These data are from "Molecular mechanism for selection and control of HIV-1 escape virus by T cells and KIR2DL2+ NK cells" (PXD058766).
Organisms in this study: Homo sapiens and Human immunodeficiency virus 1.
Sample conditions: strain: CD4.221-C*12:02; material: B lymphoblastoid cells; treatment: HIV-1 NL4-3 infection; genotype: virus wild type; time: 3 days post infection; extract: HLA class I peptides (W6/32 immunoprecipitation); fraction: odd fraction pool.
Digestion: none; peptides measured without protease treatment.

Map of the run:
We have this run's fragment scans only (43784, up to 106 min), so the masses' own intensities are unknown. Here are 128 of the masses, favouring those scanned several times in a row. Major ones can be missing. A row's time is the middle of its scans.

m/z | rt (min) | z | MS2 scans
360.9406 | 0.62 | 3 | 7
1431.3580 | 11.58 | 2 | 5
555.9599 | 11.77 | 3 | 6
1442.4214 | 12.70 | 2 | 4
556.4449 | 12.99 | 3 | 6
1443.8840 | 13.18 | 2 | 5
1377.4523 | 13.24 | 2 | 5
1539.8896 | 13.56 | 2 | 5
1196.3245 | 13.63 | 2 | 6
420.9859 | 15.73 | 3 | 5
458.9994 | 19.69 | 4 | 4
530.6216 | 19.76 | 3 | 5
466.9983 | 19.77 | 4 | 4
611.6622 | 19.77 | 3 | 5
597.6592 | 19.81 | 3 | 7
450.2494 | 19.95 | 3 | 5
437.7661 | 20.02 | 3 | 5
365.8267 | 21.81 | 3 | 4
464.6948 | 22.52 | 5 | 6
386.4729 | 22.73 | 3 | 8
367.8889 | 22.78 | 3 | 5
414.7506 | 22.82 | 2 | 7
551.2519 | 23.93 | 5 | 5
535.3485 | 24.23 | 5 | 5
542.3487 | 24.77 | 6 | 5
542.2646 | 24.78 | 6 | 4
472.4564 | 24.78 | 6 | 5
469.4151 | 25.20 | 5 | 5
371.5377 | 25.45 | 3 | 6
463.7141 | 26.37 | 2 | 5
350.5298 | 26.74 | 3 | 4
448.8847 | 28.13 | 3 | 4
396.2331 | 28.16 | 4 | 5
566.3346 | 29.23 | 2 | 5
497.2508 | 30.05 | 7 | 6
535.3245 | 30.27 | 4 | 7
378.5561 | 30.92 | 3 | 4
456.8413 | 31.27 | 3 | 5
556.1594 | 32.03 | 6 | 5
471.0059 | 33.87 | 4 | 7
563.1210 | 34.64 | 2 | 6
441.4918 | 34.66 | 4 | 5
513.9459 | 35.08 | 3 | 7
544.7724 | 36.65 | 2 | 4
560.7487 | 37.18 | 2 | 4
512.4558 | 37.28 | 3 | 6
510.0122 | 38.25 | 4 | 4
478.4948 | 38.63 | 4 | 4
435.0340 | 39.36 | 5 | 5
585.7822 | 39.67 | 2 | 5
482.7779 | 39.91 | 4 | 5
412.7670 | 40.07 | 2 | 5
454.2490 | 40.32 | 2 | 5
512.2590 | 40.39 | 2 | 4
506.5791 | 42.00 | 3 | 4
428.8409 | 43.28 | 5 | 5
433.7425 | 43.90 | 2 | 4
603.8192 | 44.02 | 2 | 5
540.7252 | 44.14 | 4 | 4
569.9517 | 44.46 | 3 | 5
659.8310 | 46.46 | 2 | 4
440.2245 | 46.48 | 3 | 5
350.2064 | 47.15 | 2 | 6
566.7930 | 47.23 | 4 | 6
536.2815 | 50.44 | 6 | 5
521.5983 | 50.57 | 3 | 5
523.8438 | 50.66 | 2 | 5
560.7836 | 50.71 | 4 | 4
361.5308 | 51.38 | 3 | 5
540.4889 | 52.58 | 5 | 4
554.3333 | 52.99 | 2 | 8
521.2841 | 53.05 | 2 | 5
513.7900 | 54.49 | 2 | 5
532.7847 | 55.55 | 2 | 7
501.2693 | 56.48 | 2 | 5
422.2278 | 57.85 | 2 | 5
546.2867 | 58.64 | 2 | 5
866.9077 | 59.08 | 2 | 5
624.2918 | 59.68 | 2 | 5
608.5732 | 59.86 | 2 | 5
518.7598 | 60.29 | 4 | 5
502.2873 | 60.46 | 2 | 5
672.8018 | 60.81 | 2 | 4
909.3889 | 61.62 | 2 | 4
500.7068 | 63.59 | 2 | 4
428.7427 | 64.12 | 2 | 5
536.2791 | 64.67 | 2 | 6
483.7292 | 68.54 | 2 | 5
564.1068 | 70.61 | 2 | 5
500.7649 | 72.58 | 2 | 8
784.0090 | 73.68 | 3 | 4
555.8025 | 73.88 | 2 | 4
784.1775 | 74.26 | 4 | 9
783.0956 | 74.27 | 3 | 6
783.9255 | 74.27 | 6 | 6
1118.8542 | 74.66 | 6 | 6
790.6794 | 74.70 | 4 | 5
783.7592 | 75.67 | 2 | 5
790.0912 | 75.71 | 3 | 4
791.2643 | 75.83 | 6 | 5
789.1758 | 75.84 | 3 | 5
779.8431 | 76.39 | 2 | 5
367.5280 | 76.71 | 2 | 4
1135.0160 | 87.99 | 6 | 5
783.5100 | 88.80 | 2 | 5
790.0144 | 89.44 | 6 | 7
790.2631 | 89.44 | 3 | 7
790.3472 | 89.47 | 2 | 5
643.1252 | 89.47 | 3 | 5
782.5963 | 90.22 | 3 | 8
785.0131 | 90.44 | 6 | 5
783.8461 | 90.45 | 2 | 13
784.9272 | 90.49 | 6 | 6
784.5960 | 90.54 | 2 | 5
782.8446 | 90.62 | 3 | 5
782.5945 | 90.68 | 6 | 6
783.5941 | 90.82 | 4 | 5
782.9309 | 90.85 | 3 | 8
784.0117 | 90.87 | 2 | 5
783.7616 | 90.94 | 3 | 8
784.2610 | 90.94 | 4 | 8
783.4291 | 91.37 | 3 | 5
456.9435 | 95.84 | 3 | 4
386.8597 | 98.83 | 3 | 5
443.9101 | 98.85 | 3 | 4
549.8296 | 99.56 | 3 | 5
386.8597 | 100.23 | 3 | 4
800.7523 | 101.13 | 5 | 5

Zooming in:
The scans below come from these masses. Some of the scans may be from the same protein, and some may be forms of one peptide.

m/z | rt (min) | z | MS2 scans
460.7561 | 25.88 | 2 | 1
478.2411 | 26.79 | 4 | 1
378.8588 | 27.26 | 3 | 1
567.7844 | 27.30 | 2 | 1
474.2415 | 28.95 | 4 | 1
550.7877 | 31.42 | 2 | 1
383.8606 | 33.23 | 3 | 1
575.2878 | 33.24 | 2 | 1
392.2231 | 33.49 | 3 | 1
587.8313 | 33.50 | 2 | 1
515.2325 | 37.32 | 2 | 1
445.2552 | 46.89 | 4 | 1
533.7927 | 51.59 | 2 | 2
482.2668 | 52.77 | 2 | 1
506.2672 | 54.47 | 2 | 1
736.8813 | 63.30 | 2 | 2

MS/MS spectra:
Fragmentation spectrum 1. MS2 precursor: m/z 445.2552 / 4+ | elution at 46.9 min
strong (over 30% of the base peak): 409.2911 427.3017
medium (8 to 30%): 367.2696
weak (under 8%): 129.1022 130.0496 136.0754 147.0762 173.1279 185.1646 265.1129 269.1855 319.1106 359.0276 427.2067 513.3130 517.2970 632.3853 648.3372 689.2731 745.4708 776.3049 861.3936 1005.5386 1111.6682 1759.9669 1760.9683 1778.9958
Fragment matches:
ion	m/z
y1	147.0762
y4	517.2970
y5	648.3372
y8	1005.5386
b4	513.3130
y1-17	130.0496
Top hit: RKIDFLTKQMEKIQ (strong, 90%)

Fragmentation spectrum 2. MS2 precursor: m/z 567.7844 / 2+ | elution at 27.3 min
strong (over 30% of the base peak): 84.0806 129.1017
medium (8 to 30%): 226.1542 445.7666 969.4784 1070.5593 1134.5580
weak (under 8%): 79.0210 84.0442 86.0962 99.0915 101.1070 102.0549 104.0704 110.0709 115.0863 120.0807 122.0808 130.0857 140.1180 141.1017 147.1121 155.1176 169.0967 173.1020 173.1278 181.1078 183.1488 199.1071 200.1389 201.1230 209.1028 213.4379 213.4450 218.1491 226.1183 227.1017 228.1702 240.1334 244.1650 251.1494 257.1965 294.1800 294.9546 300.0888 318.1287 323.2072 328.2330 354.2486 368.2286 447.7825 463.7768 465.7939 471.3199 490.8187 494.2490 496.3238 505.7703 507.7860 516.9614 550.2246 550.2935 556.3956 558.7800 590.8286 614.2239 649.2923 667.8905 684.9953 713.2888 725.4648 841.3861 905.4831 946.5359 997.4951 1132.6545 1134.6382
Fragment matches:
ion	m/z
y2	294.1800
y8	997.4951
b2	209.1028
b5	614.2239
b6	713.2888
b7	841.3861
b8	969.4784
b5-64	550.2246
b6-64	649.2923
b8-64	905.4831
a2	181.1078
precursor-18^2	558.7800
precursor	1134.5580
imm E-18	84.0442
imm K-17	84.0806
imm K	101.1070
imm E	102.0549
imm H	110.0709
imm F	120.0807
Top hit: HAM(ox)EEVKKF (strong, 90%)

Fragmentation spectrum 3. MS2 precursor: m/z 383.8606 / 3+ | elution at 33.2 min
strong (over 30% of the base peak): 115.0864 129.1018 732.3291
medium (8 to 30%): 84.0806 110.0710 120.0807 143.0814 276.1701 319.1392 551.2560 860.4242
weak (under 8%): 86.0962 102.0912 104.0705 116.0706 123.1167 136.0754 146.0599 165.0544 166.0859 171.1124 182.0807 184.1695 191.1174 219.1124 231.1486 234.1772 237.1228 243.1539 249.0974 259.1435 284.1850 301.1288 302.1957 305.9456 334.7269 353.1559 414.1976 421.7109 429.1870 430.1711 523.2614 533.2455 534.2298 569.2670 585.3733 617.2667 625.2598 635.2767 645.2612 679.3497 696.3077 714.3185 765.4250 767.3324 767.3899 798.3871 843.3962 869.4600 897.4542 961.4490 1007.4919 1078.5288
Fragment matches:
ion	m/z
y1	182.0807
y2	319.1392
y4	534.2298
y5	635.2767
y6	732.3291
y7	860.4242
y8	1007.4919
y9	1078.5288
b2	143.0814
y2-18	301.1288
y3-18	429.1870
y3-17	430.1711
y5-18	617.2667
y6-18	714.3185
y7-17	843.3962
y7-18^2	421.7109
a2	115.0864
internal AF-28	191.1174
internal AF	219.1124
internal FK	276.1701
internal SQH	353.1559
internal PTSQ	414.1976
internal PTSQH	551.2560
imm K-17	84.0806
imm H	110.0710
imm F	120.0807
imm Y	136.0754
Top hit: AAFKPTSQHY (very strong, 99%)

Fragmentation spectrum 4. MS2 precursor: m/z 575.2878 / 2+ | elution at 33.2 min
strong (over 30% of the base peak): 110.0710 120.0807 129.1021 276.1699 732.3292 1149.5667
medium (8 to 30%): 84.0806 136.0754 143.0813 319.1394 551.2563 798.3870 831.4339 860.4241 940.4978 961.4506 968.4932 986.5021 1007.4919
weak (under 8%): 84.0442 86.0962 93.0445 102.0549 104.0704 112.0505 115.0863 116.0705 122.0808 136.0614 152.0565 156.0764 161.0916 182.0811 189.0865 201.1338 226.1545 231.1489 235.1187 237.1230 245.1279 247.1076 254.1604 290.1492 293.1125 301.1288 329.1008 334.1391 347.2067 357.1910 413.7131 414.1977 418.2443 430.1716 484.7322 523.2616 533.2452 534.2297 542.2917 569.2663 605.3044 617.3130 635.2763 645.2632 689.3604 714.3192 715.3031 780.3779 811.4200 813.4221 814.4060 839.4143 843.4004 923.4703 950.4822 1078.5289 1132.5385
The same neutral mass as scan 3, in a different charge state and at about the same time. Recurring here: that scan's y1, y2, y4, y5, y6, y7, y8 and y9.
Fragment matches:
ion	m/z
y1	182.0811
y2	319.1394
y4	534.2297
y5	635.2763
y6	732.3292
y7	860.4241
y8	1007.4919
y9	1078.5289
b2	143.0813
b3	290.1492
b4	418.2443
b8	831.4339
b9	968.4932
y2-18	301.1288
y3-17	430.1716
y6-18	714.3192
y6-17	715.3031
y7-17	843.4004
b8-18	813.4221
b8-17	814.4060
b9-18	950.4822
a2	115.0863
a9	940.4978
precursor	1149.5667
internal TS-28	161.0916
internal TS	189.0865
internal KP	226.1545
internal FK	276.1699
internal AFK	347.2067
internal PTSQ	414.1977
internal PTSQH	551.2563
imm Q-17	84.0442
imm K-17	84.0806
imm H	110.0710
imm F	120.0807
imm Y	136.0754
Top hit: AAFKPTSQHY (very strong, 99%)

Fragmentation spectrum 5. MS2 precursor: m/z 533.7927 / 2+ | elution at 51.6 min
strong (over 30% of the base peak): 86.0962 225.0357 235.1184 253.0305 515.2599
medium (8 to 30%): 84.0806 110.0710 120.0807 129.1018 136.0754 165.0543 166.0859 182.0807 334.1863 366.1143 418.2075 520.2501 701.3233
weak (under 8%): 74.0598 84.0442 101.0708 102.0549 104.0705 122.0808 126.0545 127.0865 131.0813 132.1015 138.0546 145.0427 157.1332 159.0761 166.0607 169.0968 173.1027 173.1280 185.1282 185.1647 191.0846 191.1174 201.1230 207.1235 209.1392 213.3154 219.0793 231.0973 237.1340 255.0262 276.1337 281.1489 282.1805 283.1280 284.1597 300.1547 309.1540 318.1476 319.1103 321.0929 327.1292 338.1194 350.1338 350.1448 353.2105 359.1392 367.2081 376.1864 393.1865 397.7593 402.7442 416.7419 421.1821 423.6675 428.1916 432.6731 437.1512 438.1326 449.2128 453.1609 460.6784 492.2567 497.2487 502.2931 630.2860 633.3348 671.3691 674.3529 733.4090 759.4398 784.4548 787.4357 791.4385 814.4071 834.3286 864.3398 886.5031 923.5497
Fragment matches:
ion	m/z
y1	182.0807
y2	283.1280
b6	671.3691
b7	784.4548
imm T	74.0598
imm K-17	84.0806
imm L/I	86.0962
imm Y	136.0754
Top hit: KIISDNLTY (moderate, 75%); anything else (very weak, 25%)

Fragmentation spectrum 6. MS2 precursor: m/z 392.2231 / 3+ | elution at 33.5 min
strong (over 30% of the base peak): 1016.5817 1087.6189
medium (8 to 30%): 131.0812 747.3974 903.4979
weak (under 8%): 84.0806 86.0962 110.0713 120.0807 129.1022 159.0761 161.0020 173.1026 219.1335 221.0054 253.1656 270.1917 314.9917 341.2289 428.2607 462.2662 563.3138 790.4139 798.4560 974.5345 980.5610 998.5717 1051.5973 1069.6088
Fragment matches:
ion	m/z
y2	219.1335
y4	462.2662
y5	563.3138
y7	747.3974
y8	903.4979
y9	1016.5817
y10	1087.6189
b2	159.0761
b4	428.2607
y9-18	998.5717
y10-18	1069.6088
a2	131.0812
internal LR	270.1917
internal ALR	341.2289
imm L/I	86.0962
Top hit: SALRPSTSRSL (very strong, 99%)

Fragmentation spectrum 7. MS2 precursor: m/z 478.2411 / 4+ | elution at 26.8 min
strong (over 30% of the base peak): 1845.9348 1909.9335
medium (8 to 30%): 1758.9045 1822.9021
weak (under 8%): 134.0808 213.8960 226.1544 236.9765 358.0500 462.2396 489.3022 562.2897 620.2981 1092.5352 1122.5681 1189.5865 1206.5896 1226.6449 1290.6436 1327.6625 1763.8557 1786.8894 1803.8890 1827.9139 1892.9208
Fragment matches:
ion	m/z
y6	620.2981
y11	1092.5352
y12	1189.5865
b12	1290.6436
b12-64	1226.6449
b17-18	1786.8894
precursor-64^4	462.2396
precursor	1909.9335
Top hit: RRM(ox)FGGPGTASRPSSSRS (weak, 60%); anything else (weak, 40%)

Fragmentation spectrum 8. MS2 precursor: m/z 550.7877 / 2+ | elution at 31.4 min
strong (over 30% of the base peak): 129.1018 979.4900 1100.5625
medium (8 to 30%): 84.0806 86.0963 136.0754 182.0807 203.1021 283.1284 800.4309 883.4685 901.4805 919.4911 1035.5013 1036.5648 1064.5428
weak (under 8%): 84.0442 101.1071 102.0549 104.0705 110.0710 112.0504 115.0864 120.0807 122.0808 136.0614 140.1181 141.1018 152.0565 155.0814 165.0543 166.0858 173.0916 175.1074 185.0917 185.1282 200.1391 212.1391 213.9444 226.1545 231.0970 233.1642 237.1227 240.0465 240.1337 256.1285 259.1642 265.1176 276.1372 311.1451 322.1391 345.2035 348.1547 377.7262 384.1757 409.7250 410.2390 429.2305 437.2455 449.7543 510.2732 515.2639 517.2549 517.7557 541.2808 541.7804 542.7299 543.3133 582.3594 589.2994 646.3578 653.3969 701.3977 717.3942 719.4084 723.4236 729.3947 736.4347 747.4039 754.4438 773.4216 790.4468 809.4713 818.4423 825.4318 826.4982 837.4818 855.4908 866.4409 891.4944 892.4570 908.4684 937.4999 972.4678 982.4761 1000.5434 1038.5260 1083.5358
Fragment matches:
ion	m/z
y1	182.0807
y2	283.1284
y3	384.1757
y7	825.4318
y8	972.4678
b2	276.1372
b5	646.3578
b6	717.3942
b7	818.4423
b7^2	409.7250
b8	919.4911
y2-18	265.1176
y8-64	908.4684
b2-64	212.1391
b4-18	515.2639
b5-64	582.3594
b6-64	653.3969
b7-64	754.4438
b7-18	800.4309
b8-64	855.4908
b8-18	901.4805
a1	101.1071
a7	790.4468
a8	891.4944
precursor-18^2	541.7804
precursor	1100.5625
imm E-18	84.0442
imm K-17	84.0806
imm L/I	86.0963
imm E	102.0549
imm Y	136.0754
Top hit: KM(ox)KELATTY (very strong, 99%)

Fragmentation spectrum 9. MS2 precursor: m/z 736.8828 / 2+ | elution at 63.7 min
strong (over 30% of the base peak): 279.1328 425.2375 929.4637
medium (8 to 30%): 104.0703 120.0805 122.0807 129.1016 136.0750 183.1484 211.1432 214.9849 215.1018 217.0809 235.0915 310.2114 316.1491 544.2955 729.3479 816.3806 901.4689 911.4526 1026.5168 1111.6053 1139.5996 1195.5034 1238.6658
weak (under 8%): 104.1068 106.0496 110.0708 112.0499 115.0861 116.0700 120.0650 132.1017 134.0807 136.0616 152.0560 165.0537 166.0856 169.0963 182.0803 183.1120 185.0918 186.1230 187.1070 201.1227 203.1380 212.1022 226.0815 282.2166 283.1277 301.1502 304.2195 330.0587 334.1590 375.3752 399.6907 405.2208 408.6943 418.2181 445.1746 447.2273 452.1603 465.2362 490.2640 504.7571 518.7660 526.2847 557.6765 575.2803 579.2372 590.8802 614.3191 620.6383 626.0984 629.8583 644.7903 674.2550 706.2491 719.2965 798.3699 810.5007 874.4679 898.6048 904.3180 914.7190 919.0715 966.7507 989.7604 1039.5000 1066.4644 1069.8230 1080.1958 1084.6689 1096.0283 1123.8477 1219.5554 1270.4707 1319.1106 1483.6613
Fragment matches:
ion	m/z
y1	120.0650
y2	235.0915
y3	334.1590
y5	544.2955
b5	614.3191
b6	729.3479
b7	816.3806
b7^2	408.6943
b8	929.4637
b8^2	465.2362
b9	1026.5168
b10	1139.5996
b11	1238.6658
y2-18	217.0809
y3-18	316.1491
y5-18	526.2847
b7-18	798.3699
b7-18^2	399.6907
b8-18	911.4526
b9-18^2	504.7571
a8	901.4689
a10	1111.6053
internal SL-18	183.1120
internal LP-28	183.1484
internal VD-28	187.1070
internal SL	201.1227
internal LP	211.1432
internal VD	215.1018
internal PLV	310.2114
internal PLVD	425.2375
Top hit: RETNLDSLPLVDT (very strong, 99%)

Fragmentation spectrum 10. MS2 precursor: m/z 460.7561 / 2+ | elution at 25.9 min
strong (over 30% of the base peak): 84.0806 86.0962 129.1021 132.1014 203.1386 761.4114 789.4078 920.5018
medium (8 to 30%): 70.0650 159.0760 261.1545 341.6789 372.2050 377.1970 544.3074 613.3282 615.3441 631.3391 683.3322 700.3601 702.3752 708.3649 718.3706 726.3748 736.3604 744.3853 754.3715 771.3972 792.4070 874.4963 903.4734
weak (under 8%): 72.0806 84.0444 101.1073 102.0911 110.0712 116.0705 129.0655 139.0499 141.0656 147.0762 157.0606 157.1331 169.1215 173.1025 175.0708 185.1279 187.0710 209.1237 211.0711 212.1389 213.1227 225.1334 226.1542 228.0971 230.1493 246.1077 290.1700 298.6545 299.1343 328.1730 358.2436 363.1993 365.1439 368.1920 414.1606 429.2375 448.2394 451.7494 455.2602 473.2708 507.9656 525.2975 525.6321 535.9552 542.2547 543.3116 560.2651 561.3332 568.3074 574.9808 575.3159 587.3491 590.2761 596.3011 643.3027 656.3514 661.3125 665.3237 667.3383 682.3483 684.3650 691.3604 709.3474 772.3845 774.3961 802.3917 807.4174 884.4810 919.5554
Fragment matches:
ion	m/z
y1	132.1014
y2	203.1386
y3	290.1700
y5	448.2394
y7	691.3604
y8	792.4070
b2	230.1493
b3	358.2436
b4	473.2708
b5	544.3074
b6	631.3391
b7	718.3706
b8	789.4078
y2-18	185.1279
y8-18	774.3961
b2-18	212.1389
b2-17	213.1227
b4-18	455.2602
b6-18	613.3282
b7-18	700.3601
b8-18	771.3972
b8-17	772.3845
a1	101.1073
a8	761.4114
precursor-18^2	451.7494
precursor	920.5018
internal AS-18	141.0656
internal SS-28	147.0762
internal SS-18	157.0606
internal AS	159.0760
internal SS	175.0708
internal DA	187.0710
internal ASS-18	228.0971
internal ASS	246.1077
imm K-17	84.0806
imm L/I	86.0962
Top hit: KTKDASSAL (very strong, 99%)

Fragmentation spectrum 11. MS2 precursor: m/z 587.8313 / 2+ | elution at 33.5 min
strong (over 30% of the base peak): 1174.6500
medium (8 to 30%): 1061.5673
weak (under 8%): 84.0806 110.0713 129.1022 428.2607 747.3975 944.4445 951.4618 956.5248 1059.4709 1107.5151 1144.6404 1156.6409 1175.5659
Fragment matches:
ion	m/z
y7	747.3975
b4	428.2607
b9	956.5248
precursor	1174.6500
Top hit: SALRPSTSRSL (weak, 60%); anything else (weak, 40%)

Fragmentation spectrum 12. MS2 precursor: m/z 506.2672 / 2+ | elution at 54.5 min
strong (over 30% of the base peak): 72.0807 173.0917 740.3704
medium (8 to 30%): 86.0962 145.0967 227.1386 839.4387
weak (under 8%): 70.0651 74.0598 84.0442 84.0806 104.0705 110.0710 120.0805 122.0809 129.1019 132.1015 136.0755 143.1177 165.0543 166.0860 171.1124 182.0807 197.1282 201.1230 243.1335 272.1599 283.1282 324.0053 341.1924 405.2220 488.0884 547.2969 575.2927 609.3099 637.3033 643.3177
Fragment matches:
ion	m/z
y1	166.0860
y5	643.3177
y6	740.3704
y7	839.4387
b2	173.0917
b3	272.1599
a1	74.0598
a2	145.0967
internal AV-28	143.1177
internal AV	171.1124
internal VP	197.1282
internal PSR	341.1924
internal PSRSF	575.2927
imm P	70.0651
imm V	72.0807
imm F	120.0805
Top hit: TAVPSRSFF (strong, 95%)

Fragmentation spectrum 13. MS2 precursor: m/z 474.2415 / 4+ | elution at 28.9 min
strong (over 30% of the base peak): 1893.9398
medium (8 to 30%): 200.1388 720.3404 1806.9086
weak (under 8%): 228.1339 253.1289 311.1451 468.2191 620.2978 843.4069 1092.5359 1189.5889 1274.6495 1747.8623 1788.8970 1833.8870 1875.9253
Fragment matches:
ion	m/z
y6	620.2978
y11	1092.5359
y12	1189.5889
b12	1274.6495
b17	1788.8970
precursor	1893.9398
Top hit: RRMFGGPGTASRPSSSRS (weak, 60%); anything else (weak, 40%)

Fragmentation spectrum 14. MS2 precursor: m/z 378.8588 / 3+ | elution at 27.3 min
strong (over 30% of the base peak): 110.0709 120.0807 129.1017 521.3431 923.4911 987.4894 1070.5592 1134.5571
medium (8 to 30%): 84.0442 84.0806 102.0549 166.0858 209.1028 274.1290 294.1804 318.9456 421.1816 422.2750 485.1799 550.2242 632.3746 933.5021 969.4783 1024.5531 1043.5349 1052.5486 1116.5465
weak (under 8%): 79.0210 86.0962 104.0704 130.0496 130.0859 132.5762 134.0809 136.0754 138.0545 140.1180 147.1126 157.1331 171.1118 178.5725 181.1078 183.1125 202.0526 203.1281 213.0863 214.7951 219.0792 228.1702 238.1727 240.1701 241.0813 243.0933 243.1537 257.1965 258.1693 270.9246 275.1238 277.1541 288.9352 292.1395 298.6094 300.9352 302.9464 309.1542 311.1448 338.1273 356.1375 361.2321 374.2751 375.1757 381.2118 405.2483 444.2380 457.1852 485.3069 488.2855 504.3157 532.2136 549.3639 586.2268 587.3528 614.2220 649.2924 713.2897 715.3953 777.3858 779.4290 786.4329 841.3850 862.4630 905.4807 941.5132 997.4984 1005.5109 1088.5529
The same neutral mass as scan 2, in a different charge state and at about the same time. Shared peaks include that scan's b2, b5, b6, b7, b8, y2 and y8.
Fragment matches:
ion	m/z
y1	166.0858
y2	294.1804
y3	422.2750
y4	521.3431
y6	779.4290
y8	997.4984
b2	209.1028
b3	356.1375
b3^2	178.5725
b4	485.1799
b4^2	243.0933
b5	614.2220
b6	713.2897
b7	841.3850
b8	969.4783
y2-17	277.1541
y3-17	405.2483
y3-17^2	203.1281
y4-17	504.3157
y5-18	632.3746
y6-18^2	381.2118
y7-64	862.4630
y8-64	933.5021
b3-64	292.1395
b3-18	338.1273
b4-64	421.1816
b5-64	550.2242
b5-18^2	298.6094
b6-64	649.2924
b7-64	777.3858
b8-64	905.4807
a2	181.1078
a4	457.1852
a5	586.2268
precursor	1134.5571
internal EVKK	485.3069
imm E-18	84.0442
imm K-17	84.0806
imm E	102.0549
imm H	110.0709
imm F	120.0807
Top hit: HAM(ox)EEVKKF (very strong, 99%)

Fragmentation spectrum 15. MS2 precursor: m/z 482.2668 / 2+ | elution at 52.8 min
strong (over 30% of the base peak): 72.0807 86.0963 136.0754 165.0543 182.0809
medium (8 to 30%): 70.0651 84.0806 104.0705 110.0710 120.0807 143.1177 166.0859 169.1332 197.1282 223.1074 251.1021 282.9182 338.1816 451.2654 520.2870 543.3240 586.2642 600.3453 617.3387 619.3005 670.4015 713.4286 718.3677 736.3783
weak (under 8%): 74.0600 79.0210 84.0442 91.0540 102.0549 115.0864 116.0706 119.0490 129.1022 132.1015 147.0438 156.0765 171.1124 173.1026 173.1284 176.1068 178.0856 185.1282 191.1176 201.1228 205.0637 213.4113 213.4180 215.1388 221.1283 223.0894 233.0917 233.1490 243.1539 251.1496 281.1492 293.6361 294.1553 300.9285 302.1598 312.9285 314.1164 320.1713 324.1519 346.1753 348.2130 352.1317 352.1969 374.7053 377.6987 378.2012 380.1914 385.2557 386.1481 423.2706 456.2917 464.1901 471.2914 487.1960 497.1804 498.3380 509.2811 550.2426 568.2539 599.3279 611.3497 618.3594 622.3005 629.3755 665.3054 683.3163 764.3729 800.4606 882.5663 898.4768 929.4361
Fragment matches:
ion	m/z
y1	116.0706
y3	385.2557
y4	456.2917
y5	543.3240
y6	600.3453
y7	713.4286
y8	800.4606
b2	251.1021
y7-18^2	348.2130
b2-18	233.0917
b3-18	346.1753
a2	223.1074
imm P	70.0651
imm L/I	86.0963
imm Y	136.0754
Top hit: YSLGSALRP (very strong, 99%)

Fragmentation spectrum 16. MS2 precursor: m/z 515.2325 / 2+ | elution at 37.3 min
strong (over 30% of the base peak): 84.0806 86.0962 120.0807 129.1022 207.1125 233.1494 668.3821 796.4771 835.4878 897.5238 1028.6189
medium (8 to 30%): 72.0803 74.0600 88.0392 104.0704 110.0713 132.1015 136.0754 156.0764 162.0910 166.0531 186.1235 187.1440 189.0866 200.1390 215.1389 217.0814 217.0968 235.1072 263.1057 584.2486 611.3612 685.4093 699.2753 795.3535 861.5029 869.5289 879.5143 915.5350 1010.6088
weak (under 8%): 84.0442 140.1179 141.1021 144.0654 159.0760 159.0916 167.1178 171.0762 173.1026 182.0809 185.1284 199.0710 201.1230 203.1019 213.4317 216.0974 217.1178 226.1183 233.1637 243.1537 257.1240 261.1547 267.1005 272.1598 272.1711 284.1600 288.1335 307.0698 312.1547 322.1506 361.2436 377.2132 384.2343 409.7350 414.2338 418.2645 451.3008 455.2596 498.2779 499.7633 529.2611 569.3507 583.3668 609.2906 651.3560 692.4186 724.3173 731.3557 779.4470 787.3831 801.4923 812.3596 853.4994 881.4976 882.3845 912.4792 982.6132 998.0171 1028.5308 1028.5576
Fragment matches:
ion	m/z
y1	166.0531
y2	267.1005
y5	609.2906
y6	724.3173
y7	795.3535
y8	882.3845
b2	235.1072
y2-64	203.1019
y7-64	731.3557
b2-18	217.0968
b3-18	288.1335
a2	207.1125
imm V	72.0803
imm T	74.0600
imm K-17	84.0806
imm D	88.0392
imm F	120.0807
Top hit: FSADKVDTM(ox) (very strong, 99%)

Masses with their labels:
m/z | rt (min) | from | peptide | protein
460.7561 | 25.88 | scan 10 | KTKDASSAL | PRIM2
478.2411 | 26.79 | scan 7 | RRM(ox)FGGPGTASRPSSSRS (uncertain) | VIM, if the peptide is right
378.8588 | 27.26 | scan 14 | HAM(ox)EEVKKF | KHDRBS1
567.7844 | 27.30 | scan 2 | HAM(ox)EEVKKF | KHDRBS1
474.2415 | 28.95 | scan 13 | RRMFGGPGTASRPSSSRS (uncertain) | VIM, if the peptide is right
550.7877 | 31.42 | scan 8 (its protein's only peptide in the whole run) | KM(ox)KELATTY | CENPE (rests on one peptide)
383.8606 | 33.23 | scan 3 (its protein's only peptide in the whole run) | AAFKPTSQHY | ZNF280D (rests on one peptide)
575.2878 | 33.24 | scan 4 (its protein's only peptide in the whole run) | AAFKPTSQHY | ZNF280D (rests on one peptide)
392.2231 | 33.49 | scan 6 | SALRPSTSRSL | VIM
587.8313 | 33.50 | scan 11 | SALRPSTSRSL (uncertain) | VIM, if the peptide is right
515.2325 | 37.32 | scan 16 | FSADKVDTM(ox) | NOP58
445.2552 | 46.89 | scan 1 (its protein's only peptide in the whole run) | RKIDFLTKQMEKIQ | PFDN5 (rests on one peptide)
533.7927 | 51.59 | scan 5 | KIISDNLTY (uncertain) | NOP58, if the peptide is right
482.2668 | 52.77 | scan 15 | YSLGSALRP | VIM
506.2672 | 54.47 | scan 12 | TAVPSRSFF | MOGS
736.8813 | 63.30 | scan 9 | RETNLDSLPLVDT | VIM

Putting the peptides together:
- Scans 6, 9 and 15: 3 peptides of Vimentin (VIM, P08670). These scans cover residues 38-52 and 424-436 of its 466 residues. Scans 7, 11 and 13 may belong here too.